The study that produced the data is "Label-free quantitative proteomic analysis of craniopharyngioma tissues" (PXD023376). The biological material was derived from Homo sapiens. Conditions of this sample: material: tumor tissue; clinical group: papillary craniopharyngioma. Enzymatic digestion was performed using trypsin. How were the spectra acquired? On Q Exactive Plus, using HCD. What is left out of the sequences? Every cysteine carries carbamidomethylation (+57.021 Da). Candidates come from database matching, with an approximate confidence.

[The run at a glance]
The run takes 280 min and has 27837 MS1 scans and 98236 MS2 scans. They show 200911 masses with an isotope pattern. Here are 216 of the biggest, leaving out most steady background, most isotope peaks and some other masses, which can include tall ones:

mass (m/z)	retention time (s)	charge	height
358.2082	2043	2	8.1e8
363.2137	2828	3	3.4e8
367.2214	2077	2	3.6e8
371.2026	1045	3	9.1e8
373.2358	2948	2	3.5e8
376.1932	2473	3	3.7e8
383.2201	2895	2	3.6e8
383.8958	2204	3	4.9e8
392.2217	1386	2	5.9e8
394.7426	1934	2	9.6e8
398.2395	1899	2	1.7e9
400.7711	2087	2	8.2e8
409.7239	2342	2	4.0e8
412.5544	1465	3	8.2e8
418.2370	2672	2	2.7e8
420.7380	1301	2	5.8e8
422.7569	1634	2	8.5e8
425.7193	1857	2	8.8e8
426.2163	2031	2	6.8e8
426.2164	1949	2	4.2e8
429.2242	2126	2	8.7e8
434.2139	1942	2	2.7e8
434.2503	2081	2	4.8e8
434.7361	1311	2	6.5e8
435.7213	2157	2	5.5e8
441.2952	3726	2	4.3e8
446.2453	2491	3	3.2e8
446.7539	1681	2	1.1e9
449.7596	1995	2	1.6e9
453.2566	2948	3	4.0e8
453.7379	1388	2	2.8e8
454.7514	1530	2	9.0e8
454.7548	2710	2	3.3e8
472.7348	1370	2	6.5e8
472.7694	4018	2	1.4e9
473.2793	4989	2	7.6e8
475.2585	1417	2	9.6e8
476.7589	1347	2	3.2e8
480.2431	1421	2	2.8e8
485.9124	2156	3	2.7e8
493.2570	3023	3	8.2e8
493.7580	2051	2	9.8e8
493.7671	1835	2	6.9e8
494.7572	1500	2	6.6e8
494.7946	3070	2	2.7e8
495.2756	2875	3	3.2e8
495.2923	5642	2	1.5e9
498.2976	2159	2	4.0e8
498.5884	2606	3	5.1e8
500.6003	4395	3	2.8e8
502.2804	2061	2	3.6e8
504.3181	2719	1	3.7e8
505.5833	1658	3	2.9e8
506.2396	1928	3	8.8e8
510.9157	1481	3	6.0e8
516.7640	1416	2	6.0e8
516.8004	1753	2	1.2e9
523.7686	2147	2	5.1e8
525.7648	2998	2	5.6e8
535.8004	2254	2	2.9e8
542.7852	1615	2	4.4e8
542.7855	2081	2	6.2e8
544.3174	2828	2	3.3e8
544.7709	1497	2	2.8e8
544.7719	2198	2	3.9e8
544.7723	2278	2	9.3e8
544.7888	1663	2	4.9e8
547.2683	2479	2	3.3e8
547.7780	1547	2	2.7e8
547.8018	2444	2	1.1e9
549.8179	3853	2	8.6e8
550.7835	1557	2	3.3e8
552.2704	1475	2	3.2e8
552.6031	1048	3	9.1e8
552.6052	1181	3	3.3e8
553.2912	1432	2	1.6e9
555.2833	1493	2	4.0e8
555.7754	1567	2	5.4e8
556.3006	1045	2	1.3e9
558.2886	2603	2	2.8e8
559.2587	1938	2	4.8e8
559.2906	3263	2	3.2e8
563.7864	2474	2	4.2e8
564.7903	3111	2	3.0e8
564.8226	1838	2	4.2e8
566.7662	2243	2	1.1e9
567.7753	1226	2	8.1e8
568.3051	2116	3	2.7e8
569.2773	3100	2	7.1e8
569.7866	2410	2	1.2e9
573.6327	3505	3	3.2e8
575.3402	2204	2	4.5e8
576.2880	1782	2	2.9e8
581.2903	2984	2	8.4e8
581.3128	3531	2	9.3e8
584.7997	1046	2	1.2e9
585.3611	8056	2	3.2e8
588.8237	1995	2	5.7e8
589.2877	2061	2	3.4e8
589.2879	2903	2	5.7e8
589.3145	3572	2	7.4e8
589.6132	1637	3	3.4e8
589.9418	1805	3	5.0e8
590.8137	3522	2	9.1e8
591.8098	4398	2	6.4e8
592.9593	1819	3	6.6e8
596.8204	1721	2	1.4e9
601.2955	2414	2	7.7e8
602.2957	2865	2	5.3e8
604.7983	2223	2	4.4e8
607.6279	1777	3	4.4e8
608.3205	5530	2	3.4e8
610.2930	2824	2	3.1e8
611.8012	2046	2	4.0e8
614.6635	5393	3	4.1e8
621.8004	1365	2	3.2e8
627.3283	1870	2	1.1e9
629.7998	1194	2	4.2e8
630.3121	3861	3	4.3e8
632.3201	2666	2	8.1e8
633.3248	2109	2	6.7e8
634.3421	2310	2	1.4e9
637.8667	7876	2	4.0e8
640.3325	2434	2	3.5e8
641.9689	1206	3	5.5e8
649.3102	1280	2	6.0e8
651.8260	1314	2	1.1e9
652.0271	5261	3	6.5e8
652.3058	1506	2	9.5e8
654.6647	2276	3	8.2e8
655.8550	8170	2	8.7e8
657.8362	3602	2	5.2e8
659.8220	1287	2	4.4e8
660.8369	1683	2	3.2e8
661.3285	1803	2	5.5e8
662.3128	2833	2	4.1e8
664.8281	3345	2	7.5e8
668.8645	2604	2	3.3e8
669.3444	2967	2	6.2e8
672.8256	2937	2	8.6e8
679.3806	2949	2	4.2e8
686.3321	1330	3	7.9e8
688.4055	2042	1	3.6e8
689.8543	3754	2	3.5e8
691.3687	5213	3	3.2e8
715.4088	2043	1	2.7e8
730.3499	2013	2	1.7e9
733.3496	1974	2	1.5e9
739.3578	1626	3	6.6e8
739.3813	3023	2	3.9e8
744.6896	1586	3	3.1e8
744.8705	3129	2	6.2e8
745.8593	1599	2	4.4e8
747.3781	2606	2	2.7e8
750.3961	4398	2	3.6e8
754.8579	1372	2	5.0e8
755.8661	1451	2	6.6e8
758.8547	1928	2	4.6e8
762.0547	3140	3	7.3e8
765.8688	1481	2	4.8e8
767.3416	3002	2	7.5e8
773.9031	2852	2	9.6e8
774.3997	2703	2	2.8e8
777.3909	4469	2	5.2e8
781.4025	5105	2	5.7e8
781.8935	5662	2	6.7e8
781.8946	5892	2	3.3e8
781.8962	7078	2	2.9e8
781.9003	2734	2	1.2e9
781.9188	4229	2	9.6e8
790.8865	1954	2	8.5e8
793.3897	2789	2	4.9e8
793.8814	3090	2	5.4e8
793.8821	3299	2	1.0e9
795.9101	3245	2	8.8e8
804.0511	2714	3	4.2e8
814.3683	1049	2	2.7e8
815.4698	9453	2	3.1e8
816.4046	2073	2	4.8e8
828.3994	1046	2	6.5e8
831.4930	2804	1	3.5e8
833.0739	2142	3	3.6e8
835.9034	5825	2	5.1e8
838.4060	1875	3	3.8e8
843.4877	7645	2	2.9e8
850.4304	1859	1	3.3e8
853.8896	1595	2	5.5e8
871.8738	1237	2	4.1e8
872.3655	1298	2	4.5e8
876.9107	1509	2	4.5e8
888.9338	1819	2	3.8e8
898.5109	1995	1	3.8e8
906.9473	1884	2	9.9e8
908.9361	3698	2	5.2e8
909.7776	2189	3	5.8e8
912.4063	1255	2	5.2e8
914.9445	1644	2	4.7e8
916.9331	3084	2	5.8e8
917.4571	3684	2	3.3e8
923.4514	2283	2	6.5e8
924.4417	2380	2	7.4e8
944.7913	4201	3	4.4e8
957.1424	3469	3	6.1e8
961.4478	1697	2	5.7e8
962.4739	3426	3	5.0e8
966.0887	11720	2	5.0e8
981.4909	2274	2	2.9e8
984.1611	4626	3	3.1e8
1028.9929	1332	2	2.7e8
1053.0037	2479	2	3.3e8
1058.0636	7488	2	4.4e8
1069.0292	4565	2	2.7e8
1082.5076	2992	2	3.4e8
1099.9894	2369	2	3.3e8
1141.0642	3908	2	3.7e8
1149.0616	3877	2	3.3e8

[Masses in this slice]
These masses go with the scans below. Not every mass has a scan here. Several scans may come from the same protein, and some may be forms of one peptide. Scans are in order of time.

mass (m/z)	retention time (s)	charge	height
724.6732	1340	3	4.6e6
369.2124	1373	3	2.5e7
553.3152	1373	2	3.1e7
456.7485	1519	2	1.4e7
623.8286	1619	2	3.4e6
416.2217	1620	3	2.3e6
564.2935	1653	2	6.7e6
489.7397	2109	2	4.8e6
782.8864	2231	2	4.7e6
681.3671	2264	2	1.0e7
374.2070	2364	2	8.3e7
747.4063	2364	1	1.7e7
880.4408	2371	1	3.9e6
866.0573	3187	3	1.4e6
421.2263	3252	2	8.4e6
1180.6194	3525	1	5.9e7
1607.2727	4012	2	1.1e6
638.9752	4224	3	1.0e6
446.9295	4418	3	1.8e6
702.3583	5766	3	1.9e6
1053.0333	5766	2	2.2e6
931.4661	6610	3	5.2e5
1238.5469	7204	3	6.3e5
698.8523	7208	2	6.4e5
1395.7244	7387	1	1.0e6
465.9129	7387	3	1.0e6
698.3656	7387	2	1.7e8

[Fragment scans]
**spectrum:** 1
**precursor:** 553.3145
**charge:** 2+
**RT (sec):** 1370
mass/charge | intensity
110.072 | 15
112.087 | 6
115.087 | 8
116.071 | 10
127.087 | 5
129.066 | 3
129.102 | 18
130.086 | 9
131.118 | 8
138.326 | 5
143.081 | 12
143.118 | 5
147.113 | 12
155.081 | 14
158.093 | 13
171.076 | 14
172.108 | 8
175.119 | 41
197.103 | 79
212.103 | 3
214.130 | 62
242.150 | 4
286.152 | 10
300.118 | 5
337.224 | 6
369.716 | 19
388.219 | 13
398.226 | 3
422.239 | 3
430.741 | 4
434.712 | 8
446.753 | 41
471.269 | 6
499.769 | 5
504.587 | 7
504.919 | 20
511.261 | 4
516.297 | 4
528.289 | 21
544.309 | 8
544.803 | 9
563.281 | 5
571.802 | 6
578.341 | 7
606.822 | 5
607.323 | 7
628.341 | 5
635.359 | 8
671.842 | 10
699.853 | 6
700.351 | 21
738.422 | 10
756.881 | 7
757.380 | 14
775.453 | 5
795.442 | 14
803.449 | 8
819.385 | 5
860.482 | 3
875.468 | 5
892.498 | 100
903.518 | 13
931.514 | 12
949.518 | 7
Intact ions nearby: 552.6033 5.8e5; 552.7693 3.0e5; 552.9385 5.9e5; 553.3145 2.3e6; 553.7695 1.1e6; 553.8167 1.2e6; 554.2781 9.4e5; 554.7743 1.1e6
Peptide candidates:
1. GRPGPIGPAGAR (confident, 99%)
Source protein: Collagen alpha-2(I) chain (COL1A2, P08123)
Fragment ions:
- y1, 175.119
- y5, 471.269
- y6, 528.289
- y8, 738.422
- y8 2+, 369.716
- y9, 795.442
- y9 2+, 398.226
- y10, 892.498
- y10 2+, 446.753
- b2, 214.130
- b6, 578.341
- b7, 635.359
- b9, 803.449
- b10, 860.482
- b10 2+, 430.741
- b11, 931.514
- y1-NH3, 158.093
- y3-NH3, 286.152
- y6-NH3, 511.261
- y10-NH3, 875.468
- y11-NH3 2+, 516.297
- b2-NH3, 197.103
- a9, 775.453
- a11, 903.518
- prec-H2O 2+, 544.309
- prec-NH3 2+, 544.803
- internal PG-CO, 127.087
- internal AG, 129.066
- internal PG, 155.081
- internal PGPIG, 422.239
- R-NH3 immonium, 112.087

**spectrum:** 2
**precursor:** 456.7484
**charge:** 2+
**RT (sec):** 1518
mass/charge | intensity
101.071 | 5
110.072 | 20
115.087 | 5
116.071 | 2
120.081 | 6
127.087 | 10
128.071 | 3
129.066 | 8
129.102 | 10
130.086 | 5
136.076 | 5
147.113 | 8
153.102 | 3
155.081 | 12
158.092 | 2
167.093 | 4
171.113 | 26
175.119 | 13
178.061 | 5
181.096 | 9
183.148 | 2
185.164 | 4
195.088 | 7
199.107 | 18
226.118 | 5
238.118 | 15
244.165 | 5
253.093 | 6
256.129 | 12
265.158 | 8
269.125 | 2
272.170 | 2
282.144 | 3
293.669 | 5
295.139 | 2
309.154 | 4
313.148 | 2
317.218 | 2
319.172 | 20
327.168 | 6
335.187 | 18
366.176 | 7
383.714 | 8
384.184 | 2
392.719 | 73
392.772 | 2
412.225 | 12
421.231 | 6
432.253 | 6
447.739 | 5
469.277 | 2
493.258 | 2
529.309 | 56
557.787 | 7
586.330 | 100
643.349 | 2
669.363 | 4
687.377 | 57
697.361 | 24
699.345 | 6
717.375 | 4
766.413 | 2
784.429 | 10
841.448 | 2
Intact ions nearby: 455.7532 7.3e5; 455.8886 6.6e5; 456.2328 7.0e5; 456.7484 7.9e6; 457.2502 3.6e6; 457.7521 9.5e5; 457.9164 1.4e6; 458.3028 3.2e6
Peptide candidates:
1. AGPTGPIGSR (confident, 99%)
Source protein: Collagen alpha-2(I) chain (COL1A2, P08123)
Fragment ions:
- y1, 175.119
- y3, 319.172
- y4, 432.253
- y5, 529.309
- y5 2+, 265.158
- y6, 586.330
- y6 2+, 293.669
- y7, 687.377
- y8, 784.429
- y8 2+, 392.719
- y9, 841.448
- y9 2+, 421.231
- b2, 129.066
- b3, 226.118
- b4, 327.168
- b5, 384.184
- y1-NH3, 158.092
- y7-H2O, 669.363
- y7-H2O 2+, 335.187
- y8-H2O, 766.413
- y8-H2O 2+, 383.714
- y9-H2O 2+, 412.225
- b4-H2O, 309.154
- b5-H2O, 366.176
- a2, 101.071
- prec-H2O 2+, 447.739
- internal GP-CO, 127.087
- internal GP, 155.081
- internal IG, 171.113
- internal PT-H2O, 181.096
- internal PT, 199.107
- internal GPT-H2O, 238.118
- internal GPT, 256.129
- internal GPTG, 313.148

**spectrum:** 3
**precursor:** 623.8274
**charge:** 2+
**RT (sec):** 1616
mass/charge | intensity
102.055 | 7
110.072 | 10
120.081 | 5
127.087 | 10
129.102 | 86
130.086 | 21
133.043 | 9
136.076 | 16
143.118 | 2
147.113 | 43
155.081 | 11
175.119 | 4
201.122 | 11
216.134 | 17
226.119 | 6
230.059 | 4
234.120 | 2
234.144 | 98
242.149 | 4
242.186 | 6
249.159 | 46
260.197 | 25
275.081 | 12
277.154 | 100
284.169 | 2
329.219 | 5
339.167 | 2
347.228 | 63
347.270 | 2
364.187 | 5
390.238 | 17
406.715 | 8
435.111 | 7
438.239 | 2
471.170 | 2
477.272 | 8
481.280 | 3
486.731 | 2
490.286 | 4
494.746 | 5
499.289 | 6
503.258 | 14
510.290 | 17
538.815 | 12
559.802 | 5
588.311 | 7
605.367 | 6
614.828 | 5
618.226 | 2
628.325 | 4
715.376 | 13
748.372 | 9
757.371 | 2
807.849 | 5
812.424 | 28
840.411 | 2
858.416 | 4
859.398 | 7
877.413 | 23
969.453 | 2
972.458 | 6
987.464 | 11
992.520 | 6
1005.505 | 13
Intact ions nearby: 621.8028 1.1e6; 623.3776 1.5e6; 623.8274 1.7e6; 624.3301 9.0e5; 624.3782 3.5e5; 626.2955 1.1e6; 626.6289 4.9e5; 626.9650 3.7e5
Peptide candidates:
1. AGLKEEETELK (confident, 99%)
Source protein: Ferroportin (SLC40A1, Q9NP59)
Fragment ions:
- y1, 147.113
- y2, 260.197
- y4, 490.286
- y6, 748.372
- y7, 877.413
- y8, 1005.505
- y8 2+, 503.258
- y9 2+, 559.802
- y10 2+, 588.311
- b3, 242.149
- b5, 499.289
- b6, 628.325
- b7, 757.371
- b8, 858.416
- b9, 987.464
- y1-H2O, 129.102
- y1-NH3, 130.086
- y2-H2O, 242.186
- y7-H2O, 859.398
- y8-NH3 2+, 494.746
- b5-H2O, 481.280
- b8-H2O, 840.411
- b9-H2O, 969.453
- prec-H2O 2+, 614.828
- E immonium, 102.055

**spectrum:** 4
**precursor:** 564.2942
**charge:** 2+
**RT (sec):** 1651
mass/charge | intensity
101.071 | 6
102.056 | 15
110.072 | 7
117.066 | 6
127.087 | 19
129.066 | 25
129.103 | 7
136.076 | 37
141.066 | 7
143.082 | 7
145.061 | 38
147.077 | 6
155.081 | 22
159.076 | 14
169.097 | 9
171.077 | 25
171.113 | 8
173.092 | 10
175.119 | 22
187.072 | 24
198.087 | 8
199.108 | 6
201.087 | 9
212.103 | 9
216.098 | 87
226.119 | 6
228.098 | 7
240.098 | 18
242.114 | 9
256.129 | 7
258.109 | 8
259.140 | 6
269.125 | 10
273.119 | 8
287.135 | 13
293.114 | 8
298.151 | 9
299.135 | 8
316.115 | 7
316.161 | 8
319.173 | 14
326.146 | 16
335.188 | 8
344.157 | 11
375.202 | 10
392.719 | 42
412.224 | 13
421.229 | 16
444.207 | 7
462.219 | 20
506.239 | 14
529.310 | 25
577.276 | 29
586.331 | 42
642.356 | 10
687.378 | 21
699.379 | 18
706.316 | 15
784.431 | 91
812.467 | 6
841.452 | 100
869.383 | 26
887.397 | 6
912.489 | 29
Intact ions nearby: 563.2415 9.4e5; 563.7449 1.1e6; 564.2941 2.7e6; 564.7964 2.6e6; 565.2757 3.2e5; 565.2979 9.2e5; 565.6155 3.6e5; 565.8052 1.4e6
Against scan 2, this peptide measures about 215.09 Da heavier. Shared peaks include scan 2's y3, y5, y6, y7, y8, y8 2+, y9 and y9 2+. Shifted by that mass: that scan's b2 to 344.157 (b5 here).
Peptide candidates:
1. SGAAGPTGPIGSR (confident, 99%)
Source protein: Collagen alpha-2(I) chain (COL1A2, P08123)
Fragment ions:
- y1, 175.119
- y3, 319.173
- y5, 529.310
- y6, 586.331
- y7, 687.378
- y8, 784.431
- y8 2+, 392.719
- y9, 841.452
- y9 2+, 421.229
- y10, 912.489
- b2, 145.061
- b3, 216.098
- b4, 287.135
- b5, 344.157
- y7-H2O 2+, 335.188
- y9-H2O 2+, 412.224
- b3-H2O, 198.087
- b4-H2O, 269.125
- b5-H2O, 326.146
- a2, 117.066
- a4, 259.140
- a5, 316.161
- internal GA-CO, 101.071
- internal GP-CO, 127.087
- internal GA, 129.066
- internal TG-H2O, 141.066
- internal AA, 143.082
- internal GP, 155.081
- internal TG, 159.076
- internal IG, 171.113
- internal PT, 199.108
- internal AGP, 226.119
- internal GPT, 256.129

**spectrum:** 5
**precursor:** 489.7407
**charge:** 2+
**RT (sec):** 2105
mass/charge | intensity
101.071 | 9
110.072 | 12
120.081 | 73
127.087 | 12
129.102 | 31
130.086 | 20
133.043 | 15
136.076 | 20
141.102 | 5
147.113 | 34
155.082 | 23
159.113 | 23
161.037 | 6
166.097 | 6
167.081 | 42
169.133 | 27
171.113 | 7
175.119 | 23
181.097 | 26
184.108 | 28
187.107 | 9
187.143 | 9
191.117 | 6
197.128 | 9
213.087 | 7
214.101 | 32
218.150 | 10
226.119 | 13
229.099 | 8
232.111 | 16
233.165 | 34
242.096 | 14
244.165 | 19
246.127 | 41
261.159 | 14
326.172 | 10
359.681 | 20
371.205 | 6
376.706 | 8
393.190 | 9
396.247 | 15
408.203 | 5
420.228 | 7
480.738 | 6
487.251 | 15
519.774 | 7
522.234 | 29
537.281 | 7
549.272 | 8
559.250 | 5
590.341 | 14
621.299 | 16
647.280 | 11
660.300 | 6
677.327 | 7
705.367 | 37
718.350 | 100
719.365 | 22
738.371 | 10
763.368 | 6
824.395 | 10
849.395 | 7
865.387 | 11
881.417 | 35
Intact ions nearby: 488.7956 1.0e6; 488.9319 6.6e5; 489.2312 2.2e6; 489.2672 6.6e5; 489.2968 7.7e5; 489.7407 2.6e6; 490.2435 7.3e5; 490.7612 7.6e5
Peptide candidates:
1. LFACGPDAK (fairly confident, 95%)
Source protein: Ferroportin (SLC40A1, Q9NP59)
Fragment ions:
- y1, 147.113
- y2, 218.150
- y5, 487.251
- y6, 647.280
- y8, 865.387
- b2, 261.159
- y1-H2O, 129.102
- y1-NH3, 130.086
- a2, 233.165
- prec-H2O 2+, 480.738
- F immonium, 120.081
- C(cam) immonium, 133.043
Probably mixed in: PGFQECIK/2 at m/z 489.74, with b2 155.082, y3 420.228, y4 549.272, b5 559.250, y5 677.327, y6 824.395, y7 881.417

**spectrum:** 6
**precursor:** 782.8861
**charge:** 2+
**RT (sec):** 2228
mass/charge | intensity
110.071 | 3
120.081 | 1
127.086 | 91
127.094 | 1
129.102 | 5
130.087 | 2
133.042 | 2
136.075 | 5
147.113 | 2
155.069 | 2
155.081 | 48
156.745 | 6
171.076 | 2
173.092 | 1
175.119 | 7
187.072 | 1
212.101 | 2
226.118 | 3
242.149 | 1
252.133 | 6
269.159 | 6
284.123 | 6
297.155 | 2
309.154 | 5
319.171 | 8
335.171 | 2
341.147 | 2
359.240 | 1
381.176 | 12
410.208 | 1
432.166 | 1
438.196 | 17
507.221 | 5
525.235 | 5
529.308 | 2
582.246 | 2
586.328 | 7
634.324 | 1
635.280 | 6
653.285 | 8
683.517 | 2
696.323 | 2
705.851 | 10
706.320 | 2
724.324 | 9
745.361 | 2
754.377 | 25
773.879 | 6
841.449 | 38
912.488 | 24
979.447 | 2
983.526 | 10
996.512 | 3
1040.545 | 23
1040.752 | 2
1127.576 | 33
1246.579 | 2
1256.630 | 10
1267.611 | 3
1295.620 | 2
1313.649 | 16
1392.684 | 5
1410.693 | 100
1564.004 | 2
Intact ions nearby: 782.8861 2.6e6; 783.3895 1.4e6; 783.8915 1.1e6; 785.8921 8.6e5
Compared with scan 4, this peptide measures about 437.18 Da heavier. Recurring here: that scan's y1, y3, y5, y6, y9 and y10. Shifted by that mass: scan 4's b2 to 582.246 (b7 here), b3 to 653.285 (b8 here), b4 to 724.324 (b9 here).
Peptide candidates:
1. GPPGESGAAGPTGPIGSR (confident, 99%)
Source protein: Collagen alpha-2(I) chain (COL1A2, P08123)
Fragment ions:
- y1, 175.119
- y3, 319.171
- y5, 529.308
- y6, 586.328
- y9, 841.449
- y10, 912.488
- y11, 983.526
- y12, 1040.545
- y13, 1127.576
- y14, 1256.630
- y15, 1313.649
- y16, 1410.693
- y16 2+, 705.851
- y17 2+, 754.377
- b2, 155.081
- b3, 252.133
- b4, 309.154
- b5, 438.196
- b6, 525.235
- b7, 582.246
- b8, 653.285
- b9, 724.324
- b12, 979.447
- y15-H2O, 1295.620
- y16-H2O, 1392.684
- y17-H2O 2+, 745.361
- b6-H2O, 507.221
- b8-H2O, 635.280
- b9-H2O, 706.320
- a2, 127.086
- prec-H2O 2+, 773.879
- internal GE, 187.072
- internal AGP, 226.118
- internal PGE, 284.123
- internal AAGP, 297.155
- internal PPGE, 381.176

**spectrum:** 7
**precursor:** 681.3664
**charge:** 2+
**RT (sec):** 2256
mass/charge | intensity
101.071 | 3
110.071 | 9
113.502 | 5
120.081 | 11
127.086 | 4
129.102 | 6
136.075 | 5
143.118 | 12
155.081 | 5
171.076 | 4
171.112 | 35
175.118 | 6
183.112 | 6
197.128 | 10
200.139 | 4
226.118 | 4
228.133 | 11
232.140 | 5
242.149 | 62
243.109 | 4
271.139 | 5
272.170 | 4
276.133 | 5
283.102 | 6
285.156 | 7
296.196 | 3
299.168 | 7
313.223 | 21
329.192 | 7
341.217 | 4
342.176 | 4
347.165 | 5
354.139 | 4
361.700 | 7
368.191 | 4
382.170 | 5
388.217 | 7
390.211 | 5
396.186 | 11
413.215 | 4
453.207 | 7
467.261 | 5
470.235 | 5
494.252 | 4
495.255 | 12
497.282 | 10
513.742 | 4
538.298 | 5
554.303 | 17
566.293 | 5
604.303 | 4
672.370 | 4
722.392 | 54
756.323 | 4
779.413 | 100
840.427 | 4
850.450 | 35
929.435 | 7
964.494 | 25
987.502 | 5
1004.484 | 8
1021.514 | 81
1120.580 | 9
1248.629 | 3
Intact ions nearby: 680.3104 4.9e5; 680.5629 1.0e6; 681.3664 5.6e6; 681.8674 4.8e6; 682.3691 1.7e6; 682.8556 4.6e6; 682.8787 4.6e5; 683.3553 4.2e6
Peptide candidates:
1. IGAVGNAGPAGPAGPR (confident, 99%)
Source protein: Collagen alpha-2(I) chain (COL1A2, P08123)
Fragment ions:
- y1, 175.118
- y2, 272.170
- y3, 329.192
- y5, 497.282
- y6, 554.303
- y8, 722.392
- y8 2+, 361.700
- y9, 779.413
- y9 2+, 390.211
- y10, 850.450
- y11, 964.494
- y12, 1021.514
- y13, 1120.580
- y15, 1248.629
- b2, 171.112
- b3, 242.149
- b4, 341.217
- y12-NH3, 1004.484
- b6-NH3, 495.255
- b7-NH3, 566.293
- a2, 143.118
- a4, 313.223
- internal GP-CO, 127.086
- internal GP, 155.081
- internal AGP, 226.118
- internal GAV, 228.133
- internal GNA, 243.109
- internal VGN, 271.139
- internal GAVG, 285.156
- internal AVGN, 342.176

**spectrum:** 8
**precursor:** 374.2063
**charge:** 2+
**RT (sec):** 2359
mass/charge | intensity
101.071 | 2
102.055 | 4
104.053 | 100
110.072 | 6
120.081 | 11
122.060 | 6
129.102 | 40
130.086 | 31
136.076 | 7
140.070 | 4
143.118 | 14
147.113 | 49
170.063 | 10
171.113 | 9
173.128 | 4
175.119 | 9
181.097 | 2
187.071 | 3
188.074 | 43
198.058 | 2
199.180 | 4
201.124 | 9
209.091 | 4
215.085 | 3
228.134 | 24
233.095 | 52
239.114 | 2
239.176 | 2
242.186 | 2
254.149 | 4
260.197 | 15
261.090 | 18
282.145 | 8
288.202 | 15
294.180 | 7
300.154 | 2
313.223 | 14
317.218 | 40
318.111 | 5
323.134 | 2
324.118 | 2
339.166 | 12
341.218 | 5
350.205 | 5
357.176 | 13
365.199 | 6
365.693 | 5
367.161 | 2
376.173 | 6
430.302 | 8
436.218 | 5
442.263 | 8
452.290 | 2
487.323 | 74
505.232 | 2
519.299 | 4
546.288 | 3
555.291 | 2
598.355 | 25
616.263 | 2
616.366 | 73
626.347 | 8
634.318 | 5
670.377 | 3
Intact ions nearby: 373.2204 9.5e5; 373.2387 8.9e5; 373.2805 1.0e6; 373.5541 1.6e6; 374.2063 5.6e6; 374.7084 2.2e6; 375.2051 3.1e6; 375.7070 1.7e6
Peptide candidates:
1. MEGIGLK (confident, 99%)
Source protein: PRA1 family protein 3 (ARL6IP5, O75915)
Fragment ions:
- y1, 147.113
- y2, 260.197
- y3, 317.218
- y4, 430.302
- y5, 487.323
- y6, 616.366
- b2, 261.090
- b3, 318.111
- y1-H2O, 129.102
- y1-NH3, 130.086
- y2-H2O, 242.186
- y6-H2O, 598.355
- a2, 233.095
- prec-H2O 2+, 365.199
- prec-NH3 2+, 365.693
- internal GI-CO, 143.118
- internal GI, 171.113
- internal EG, 187.071
- internal GIG, 228.134
- internal EGI-H2O, 282.145
- internal EGI, 300.154
- internal GIGL, 341.218
- internal EGIG, 357.176
- E immonium, 102.055
- M immonium, 104.053

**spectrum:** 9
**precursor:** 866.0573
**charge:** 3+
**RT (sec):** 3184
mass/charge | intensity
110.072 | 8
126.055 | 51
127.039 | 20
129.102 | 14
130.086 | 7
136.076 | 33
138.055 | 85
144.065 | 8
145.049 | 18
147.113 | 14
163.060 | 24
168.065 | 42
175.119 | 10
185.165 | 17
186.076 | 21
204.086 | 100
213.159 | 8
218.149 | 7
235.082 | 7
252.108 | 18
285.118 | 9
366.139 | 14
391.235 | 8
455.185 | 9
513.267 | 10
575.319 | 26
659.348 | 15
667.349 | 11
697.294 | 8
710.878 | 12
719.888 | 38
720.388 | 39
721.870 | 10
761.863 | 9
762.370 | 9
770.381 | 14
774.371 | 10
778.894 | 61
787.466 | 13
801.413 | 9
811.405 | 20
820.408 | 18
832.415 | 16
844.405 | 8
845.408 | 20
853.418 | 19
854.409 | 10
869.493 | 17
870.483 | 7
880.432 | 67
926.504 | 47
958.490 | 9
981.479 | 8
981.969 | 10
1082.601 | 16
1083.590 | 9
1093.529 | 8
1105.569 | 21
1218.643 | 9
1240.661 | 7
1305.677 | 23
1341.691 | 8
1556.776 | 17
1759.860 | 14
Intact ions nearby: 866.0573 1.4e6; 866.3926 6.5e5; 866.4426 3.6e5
Peptide candidates:
1. NHSIFLADINQER plus an N-glycan near 1038 Da; its composition is open, taking the precursor as the M+1 isotope peak (fairly confident, 90%)
Source protein: Palmitoyl-protein thioesterase 1 (PPT1, P50897)
Fragment ions:
- y1, 175.119
- y5, 659.348
- y6, 774.371
- y7, 845.408
- y8, 958.490
- y9, 1105.569
- y10, 1218.643
- y11, 1305.677
- y12 2+, 721.870
- b2, 252.108
- b2-NH3, 235.082
- b8-H2O, 880.432
- ox HexNAc fragment, 138.055
- ox HexNAc fragment, 144.065
- ox HexNAc-2H2O, 168.065
- ox HexNAc-H2O, 186.076
- ox HexNAc, 204.086
- ox HexHexNAc, 366.139
- Y0 2+, 778.894
- Y2 2+, 981.969
- Y0, 1556.776
- Y1, 1759.860
- H immonium, 110.072

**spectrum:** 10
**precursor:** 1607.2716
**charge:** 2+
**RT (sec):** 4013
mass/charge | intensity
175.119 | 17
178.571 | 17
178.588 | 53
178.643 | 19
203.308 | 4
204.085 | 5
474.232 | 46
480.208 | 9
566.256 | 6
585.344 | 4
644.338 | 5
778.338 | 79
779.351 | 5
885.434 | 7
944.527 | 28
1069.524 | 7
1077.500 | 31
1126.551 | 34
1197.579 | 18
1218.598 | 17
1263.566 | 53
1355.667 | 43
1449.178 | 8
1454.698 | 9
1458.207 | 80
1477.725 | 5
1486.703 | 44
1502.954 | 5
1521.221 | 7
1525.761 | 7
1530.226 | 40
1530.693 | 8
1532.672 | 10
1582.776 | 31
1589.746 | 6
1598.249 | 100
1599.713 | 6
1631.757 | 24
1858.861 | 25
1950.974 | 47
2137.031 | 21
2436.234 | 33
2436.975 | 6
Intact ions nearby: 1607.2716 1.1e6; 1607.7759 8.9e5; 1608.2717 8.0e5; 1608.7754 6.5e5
Peptide candidates:
1. GPSGPP[+15.9949]GPDGNKGEP[+15.9949]GVVGAVGTAGPSGPSGLP[+15.9949]GER (doubtful, 35%)
Source protein: Collagen alpha-2(I) chain (COL1A2, P08123), if the peptide is right
Fragment ions:
- y1, 175.119
- y4, 474.232
- y6, 644.338
- y9, 885.434
- y11, 1069.524
- y12, 1126.551
- y13, 1197.579
- y15, 1355.667
- y16, 1454.698
- y17, 1525.761
- y18, 1582.776
- y22, 1950.974
- y24, 2137.031
- y27, 2436.234
- y27 2+, 1218.598
- y32 2+, 1458.207
- y33 2+, 1486.703
- y34 2+, 1530.226
- b7, 566.256
- b9, 778.338
- b12, 1077.500
- b14, 1263.566
- b17, 1532.672
- b18, 1631.757
- b21, 1858.861
- y32-H2O 2+, 1449.178
- y33-H2O 2+, 1477.725
- y34-H2O 2+, 1521.221
- prec-H2O 2+, 1598.249
- internal PP[+15.9949]GPD, 480.208

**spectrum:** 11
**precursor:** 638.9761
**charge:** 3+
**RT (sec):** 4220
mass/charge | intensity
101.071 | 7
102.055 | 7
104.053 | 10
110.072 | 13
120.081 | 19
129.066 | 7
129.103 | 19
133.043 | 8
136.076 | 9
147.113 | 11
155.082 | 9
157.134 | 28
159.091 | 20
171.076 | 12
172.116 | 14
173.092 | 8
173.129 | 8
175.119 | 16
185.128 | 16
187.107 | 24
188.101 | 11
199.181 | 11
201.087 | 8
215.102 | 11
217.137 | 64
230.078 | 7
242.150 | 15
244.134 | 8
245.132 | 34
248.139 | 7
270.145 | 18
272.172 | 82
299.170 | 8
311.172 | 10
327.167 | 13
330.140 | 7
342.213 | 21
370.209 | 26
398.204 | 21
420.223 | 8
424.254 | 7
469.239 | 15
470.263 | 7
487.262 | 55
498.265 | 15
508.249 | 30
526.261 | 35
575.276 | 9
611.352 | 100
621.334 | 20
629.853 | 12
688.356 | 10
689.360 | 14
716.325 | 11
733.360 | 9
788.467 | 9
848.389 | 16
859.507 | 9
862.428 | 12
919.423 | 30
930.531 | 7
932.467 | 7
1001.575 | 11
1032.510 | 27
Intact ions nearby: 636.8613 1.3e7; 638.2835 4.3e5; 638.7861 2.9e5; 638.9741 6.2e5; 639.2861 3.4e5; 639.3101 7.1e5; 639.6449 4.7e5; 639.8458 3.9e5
Peptide candidates:
1. SSLPVHVGQFCTDPGASR (tentative, 60%)
Source protein: T-lymphocyte surface antigen Ly-9 (LY9, Q9HBG7), if the peptide is right
Fragment ions:
- y1, 175.119
- y5, 487.262
- y5 2+, 244.134
- y13 2+, 716.325
- b6, 621.334
- b6 2+, 311.172
- b3-H2O, 270.145
- Q immonium, 101.071
- H immonium, 110.072
- F immonium, 120.081
- C(cam) immonium, 133.043
Probably mixed in: MLLADQGQSWK/2 at m/z 638.82, with y1 147.113, b2 245.132, y3 420.223, y6 733.360, y7 848.389, y8 919.423, y9 1032.510

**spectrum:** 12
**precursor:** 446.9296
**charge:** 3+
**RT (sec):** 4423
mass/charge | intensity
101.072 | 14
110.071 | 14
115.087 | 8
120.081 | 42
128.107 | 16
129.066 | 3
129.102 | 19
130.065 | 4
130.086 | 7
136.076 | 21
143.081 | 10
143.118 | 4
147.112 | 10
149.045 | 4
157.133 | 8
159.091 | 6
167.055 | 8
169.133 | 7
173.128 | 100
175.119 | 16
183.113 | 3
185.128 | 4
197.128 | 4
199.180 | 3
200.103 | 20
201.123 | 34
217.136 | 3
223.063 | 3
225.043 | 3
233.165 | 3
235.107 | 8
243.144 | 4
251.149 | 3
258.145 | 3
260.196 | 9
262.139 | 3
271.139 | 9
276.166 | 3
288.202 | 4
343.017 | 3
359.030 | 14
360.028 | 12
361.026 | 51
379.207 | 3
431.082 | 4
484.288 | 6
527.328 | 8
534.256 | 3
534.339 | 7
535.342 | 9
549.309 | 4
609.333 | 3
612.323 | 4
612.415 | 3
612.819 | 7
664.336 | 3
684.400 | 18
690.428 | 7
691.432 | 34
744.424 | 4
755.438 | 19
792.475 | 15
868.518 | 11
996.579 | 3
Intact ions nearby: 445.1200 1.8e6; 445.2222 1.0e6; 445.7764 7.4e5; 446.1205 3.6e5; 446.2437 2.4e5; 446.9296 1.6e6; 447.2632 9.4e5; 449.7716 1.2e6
Peptide candidates:
1. TVAAGALASLSHLK (confident, 99%)
Source protein: Immunoglobulin superfamily containing leucine-rich repeat protein (ISLR, O14498)
Fragment ions:
- y1, 147.112
- y2, 260.196
- y4, 484.288
- y6, 684.400
- y7, 755.438
- y8, 868.518
- y10, 996.579
- b2, 201.123
- y1-H2O, 129.102
- y1-NH3, 130.086
- b2-H2O, 183.113
- a2, 173.128
- internal AAG, 200.103
- internal AAGA, 271.139
- H immonium, 110.071

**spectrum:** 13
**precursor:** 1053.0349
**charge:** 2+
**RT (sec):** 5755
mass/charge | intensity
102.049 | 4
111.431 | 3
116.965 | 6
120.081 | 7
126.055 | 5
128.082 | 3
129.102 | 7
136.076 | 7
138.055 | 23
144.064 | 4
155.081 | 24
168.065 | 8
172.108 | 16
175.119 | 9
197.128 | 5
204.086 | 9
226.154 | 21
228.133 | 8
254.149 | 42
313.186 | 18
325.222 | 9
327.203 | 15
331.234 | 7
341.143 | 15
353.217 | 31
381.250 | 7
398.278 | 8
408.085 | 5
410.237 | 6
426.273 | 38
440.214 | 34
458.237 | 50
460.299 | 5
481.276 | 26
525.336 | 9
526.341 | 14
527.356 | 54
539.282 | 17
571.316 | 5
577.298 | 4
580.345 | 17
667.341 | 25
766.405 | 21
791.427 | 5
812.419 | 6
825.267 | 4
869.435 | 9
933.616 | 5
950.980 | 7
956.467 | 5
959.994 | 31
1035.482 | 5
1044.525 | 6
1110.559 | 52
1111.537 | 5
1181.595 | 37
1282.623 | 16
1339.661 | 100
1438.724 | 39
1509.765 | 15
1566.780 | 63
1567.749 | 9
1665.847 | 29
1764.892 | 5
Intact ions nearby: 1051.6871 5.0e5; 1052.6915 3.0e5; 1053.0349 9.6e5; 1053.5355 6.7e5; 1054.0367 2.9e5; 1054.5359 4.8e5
Peptide candidates:
1. GEPGVVGAVGTAGPSGPSGLPGER (confident, 99%)
Source protein: Collagen alpha-2(I) chain (COL1A2, P08123)
Fragment ions:
- y1, 175.119
- y4, 458.237
- y5, 571.316
- y8, 812.419
- y9, 869.435
- y10, 956.467
- y12, 1110.559
- y13, 1181.595
- y14, 1282.623
- y15, 1339.661
- y16, 1438.724
- y17, 1509.765
- y18, 1566.780
- y19, 1665.847
- y20, 1764.892
- y22 2+, 959.994
- b4, 341.143
- b5, 440.214
- b6, 539.282
- b8, 667.341
- b9, 766.405
- y22-H2O 2+, 950.980
- prec-NH3 2+, 1044.525
- internal PG, 155.081
- internal VGA, 228.133
- internal PGV, 254.149
- internal GVVG, 313.186
- internal VVGA, 327.203
- internal PGVV, 353.217
- internal PGVVG, 410.237
- internal PGVVGA, 481.276

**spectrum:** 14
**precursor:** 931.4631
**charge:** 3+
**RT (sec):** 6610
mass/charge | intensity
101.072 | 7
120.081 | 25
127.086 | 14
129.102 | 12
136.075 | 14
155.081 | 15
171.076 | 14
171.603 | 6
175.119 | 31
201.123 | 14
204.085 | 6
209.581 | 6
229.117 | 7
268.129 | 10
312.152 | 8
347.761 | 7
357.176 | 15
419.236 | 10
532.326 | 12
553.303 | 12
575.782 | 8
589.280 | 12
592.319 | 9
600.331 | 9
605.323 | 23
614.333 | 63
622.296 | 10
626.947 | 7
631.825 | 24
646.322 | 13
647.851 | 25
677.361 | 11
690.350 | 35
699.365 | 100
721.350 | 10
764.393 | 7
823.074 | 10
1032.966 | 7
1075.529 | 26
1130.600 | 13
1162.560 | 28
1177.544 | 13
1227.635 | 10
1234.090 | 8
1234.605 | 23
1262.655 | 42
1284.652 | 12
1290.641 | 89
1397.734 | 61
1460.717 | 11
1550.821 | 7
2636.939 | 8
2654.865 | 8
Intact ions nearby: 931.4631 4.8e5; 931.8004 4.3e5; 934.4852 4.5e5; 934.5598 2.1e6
Peptide candidates:
1. NPPTYSSSTSMAAVIGNPKLPSAVMDR isolated at M+1 (tentative, 60%)
Source protein: Tetratricopeptide repeat protein 28 (TTC28, Q96AY4), if the peptide is right
Fragment ions:
- y1, 175.119
- y11, 1227.635
- y11 2+, 614.333
- y12, 1284.652
- y13, 1397.734
- y13 2+, 699.365
- y25 2+, 1290.641
- y11-H2O 2+, 605.323
- y15-NH3, 1550.821
- Y immonium, 136.075

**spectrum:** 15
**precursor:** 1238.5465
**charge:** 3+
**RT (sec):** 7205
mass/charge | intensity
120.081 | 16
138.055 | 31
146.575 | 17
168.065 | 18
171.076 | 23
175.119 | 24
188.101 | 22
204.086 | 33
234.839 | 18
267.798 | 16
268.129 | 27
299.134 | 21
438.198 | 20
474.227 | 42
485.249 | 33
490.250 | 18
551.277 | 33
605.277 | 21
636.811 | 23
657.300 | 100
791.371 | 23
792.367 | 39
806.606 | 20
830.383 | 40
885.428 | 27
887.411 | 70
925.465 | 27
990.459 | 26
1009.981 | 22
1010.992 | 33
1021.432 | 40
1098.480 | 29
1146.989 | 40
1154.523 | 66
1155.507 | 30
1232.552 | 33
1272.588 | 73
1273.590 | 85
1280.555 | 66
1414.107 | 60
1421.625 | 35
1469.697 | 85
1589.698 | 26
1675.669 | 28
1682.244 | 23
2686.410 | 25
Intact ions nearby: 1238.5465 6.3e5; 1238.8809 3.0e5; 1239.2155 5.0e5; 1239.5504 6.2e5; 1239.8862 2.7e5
Peptide candidates:
1. GPQGHQGPAGPP[+15.9949]GP[+15.9949]PGPPGPP[+15.9949]GVSGGGYDFGYDGDFYR (doubtful, 20%)
2. GPQGHQGPAGP[+15.9949]PGPP[+15.9949]GPPGPP[+15.9949]GVSGGGYDFGYDGDFYR (doubtful, 20%)
Source protein: Collagen alpha-2(I) chain (COL1A2, P08123), if the peptide is right
Fragment ions, assuming the first:
- y1, 175.119
- y3, 485.249
- y5, 657.300
- y15, 1675.669
- y19 2+, 1021.432
- y21 2+, 1098.480
- y22 2+, 1146.989
- y25 2+, 1280.555
- y28 2+, 1414.107
- b6, 605.277
- b9, 830.383
- b10, 887.411
- b13, 1154.523
- b20 2+, 885.428
- b23-H2O 2+, 1010.992
- prec-H2O 3+, 1232.552
- internal P[+15.9949]G, 171.076
- internal GPP[+15.9949], 268.129
- internal P[+15.9949]GP[+15.9949]PG, 438.198
- F immonium, 120.081

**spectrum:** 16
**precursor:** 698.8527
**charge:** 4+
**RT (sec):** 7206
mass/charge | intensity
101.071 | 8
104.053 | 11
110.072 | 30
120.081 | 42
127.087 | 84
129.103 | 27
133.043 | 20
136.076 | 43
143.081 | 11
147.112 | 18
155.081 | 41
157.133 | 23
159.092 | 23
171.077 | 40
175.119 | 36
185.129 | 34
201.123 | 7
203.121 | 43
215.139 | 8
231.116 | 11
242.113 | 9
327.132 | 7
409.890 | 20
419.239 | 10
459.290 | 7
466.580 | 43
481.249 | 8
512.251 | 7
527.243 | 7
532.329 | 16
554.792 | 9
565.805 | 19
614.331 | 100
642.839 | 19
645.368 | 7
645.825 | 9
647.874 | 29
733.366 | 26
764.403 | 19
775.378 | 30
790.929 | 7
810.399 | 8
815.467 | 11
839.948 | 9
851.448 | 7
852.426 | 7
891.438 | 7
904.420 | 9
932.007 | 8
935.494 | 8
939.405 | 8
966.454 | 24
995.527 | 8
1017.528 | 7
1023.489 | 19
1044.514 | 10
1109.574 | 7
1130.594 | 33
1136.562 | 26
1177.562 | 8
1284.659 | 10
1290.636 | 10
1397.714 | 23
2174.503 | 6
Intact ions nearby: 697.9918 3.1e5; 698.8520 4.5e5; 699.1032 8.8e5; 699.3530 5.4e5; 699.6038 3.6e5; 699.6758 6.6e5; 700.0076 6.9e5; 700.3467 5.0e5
Peptide candidates:
1. NPPTYSSSTSMAAVIGNPKLPSAVMDR isolated at M+1 (tentative, 55%)
Source protein: Tetratricopeptide repeat protein 28 (TTC28, Q96AY4), if the peptide is right
Fragment ions:
- y1, 175.119
- y7, 775.378
- y11 2+, 614.331
- y11 3+, 409.890
- y12, 1284.659
- y12 2+, 642.839
- y25 2+, 1290.636
- y25 4+, 645.825
- b23 2+, 1136.562
- M immonium, 104.053
- Y immonium, 136.076

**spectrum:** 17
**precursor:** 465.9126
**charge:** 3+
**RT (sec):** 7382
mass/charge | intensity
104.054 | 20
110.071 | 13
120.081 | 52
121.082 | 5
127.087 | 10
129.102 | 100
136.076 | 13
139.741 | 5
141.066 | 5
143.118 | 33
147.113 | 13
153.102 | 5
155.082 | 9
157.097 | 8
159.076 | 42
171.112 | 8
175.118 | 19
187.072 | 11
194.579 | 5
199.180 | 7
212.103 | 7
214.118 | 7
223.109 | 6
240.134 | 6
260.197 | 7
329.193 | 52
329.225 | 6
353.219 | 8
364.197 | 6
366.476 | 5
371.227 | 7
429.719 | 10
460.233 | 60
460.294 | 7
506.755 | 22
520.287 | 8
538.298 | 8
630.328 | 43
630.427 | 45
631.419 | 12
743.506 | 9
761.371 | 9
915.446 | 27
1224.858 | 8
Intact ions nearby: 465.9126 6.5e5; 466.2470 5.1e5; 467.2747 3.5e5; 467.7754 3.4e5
Peptide candidates:
1. GVGLGPGPMGLMGPR (confident, 99%)
Source protein: Collagen alpha-2(I) chain (COL1A2, P08123)
Fragment ions:
- y1, 175.118
- y3, 329.193
- y4, 460.233
- y7, 761.371
- y8 2+, 429.719
- y9, 915.446
- y10 2+, 506.755
- b2, 157.097
- b3, 214.118
- b7, 538.298
- b7-H2O, 520.287
- a2, 129.102
- internal GP-CO, 127.087
- internal GL-CO, 143.118
- internal GP, 155.082
- internal GL, 171.112
- internal GPG, 212.103
- M immonium, 104.054

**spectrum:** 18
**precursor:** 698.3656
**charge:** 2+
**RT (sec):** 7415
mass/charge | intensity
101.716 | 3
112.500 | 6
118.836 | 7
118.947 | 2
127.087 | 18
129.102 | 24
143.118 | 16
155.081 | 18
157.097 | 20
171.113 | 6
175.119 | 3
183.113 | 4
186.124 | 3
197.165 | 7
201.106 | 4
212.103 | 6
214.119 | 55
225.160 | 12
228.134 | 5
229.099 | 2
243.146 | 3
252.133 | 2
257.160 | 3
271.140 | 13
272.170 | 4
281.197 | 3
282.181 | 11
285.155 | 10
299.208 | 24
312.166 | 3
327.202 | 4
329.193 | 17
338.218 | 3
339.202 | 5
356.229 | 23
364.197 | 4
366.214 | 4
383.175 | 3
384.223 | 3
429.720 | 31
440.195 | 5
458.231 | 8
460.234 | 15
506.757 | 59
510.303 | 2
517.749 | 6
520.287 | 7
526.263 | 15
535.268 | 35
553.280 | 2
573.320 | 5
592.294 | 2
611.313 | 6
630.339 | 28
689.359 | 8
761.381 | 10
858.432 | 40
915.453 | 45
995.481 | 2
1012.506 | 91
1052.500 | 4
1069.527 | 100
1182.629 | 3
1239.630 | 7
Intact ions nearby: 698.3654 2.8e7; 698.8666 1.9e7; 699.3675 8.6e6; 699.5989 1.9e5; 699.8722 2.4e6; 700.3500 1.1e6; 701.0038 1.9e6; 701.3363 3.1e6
Same neutral mass as scan 17, in a different charge state. The peaks in common include that scan's b3, y1, y3, y4, y7, y8 2+, y9 and y10 2+.
Peptide candidates:
1. GVGLGPGPMGLMGPR (confident, 99%)
Source protein: Collagen alpha-2(I) chain (COL1A2, P08123)
Fragment ions:
- y1, 175.119
- y2, 272.170
- y3, 329.193
- y4, 460.234
- y5, 573.320
- y6, 630.339
- y7, 761.381
- y8, 858.432
- y8 2+, 429.720
- y9, 915.453
- y9 2+, 458.231
- y10, 1012.506
- y10 2+, 506.757
- y11, 1069.527
- y11 2+, 535.268
- y13, 1239.630
- b2, 157.097
- b3, 214.119
- b4, 327.202
- b5, 384.223
- y3-NH3, 312.166
- y10-NH3, 995.481
- y11-NH3, 1052.500
- b5-H2O, 366.214
- b7-H2O, 520.287
- a2, 129.102
- a3, 186.124
- a4, 299.208
- a5, 356.229
- prec-H2O 2+, 689.359
- internal GP-CO, 127.087
- internal GL-CO, 143.118
- internal GP, 155.081
- internal GL, 171.113
- internal PM-CO, 201.106
- internal GPG, 212.103
- internal GLG, 228.134
- internal PM, 229.099
- internal PGP, 252.133
- internal PGPM, 383.175
- internal PGPMG, 440.195
- internal PGPMGL, 553.280

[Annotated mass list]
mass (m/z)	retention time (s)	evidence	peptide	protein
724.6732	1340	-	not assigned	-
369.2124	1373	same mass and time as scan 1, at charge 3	GRPGPIGPAGAR	COL1A2
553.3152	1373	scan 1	GRPGPIGPAGAR	COL1A2
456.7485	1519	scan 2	AGPTGPIGSR	COL1A2
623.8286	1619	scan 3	AGLKEEETELK	SLC40A1
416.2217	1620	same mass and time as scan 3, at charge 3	AGLKEEETELK	SLC40A1
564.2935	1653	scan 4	SGAAGPTGPIGSR	COL1A2
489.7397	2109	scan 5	LFACGPDAK	SLC40A1
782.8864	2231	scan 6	GPPGESGAAGPTGPIGSR	COL1A2
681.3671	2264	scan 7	IGAVGNAGPAGPAGPR	COL1A2
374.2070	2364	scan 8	MEGIGLK	ARL6IP5
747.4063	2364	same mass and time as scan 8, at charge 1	MEGIGLK	ARL6IP5
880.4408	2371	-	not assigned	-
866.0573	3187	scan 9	NHSIFLADINQER with an N-glycan of about 1038 Da, composition not settled, taking the precursor as the M+1 isotope peak	PPT1
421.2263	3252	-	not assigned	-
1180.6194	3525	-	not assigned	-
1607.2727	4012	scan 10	GPSGPP[+15.9949]GPDGNKGEP[+15.9949]GVVGAVGTAGPSGPSGLP[+15.9949]GER (only a guess)	COL1A2, if the peptide is right
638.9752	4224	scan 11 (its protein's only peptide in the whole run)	SSLPVHVGQFCTDPGASR (uncertain)	LY9, if the peptide is right (rests on one peptide)
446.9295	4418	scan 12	TVAAGALASLSHLK	ISLR
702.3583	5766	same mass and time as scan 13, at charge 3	GEPGVVGAVGTAGPSGPSGLPGER	COL1A2
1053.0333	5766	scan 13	GEPGVVGAVGTAGPSGPSGLPGER	COL1A2
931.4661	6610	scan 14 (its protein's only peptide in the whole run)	NPPTYSSSTSMAAVIGNPKLPSAVMDR isolated at M+1 (uncertain)	TTC28, if the peptide is right (rests on one peptide)
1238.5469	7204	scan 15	GPQGHQGPAGPP[+15.9949]GP[+15.9949]PGPPGPP[+15.9949]GVSGGGYDFGYDGDFYR (only a guess)	COL1A2, if the peptide is right
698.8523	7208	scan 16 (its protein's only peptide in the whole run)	NPPTYSSSTSMAAVIGNPKLPSAVMDR isolated at M+1 (uncertain)	TTC28, if the peptide is right (rests on one peptide)
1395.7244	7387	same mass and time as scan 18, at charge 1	GVGLGPGPMGLMGPR	COL1A2
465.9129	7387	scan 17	GVGLGPGPMGLMGPR	COL1A2
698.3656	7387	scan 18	GVGLGPGPMGLMGPR	COL1A2

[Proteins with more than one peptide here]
- Scans 1, 2, 4, 6, 7, 13, 17 and 18: 7 peptides of Collagen alpha-2(I) chain (COL1A2, P08123). These scans cover residues 85-99, 267-282, 475-486, 592-609 and 622-645 of its 1366 residues. Scans 10 and 15 may belong here too.
- Scans 3 and 5: 2 peptides of Ferroportin (SLC40A1, Q9NP59). These scans cover residues 237-247 and 550-558 of its 571 residues.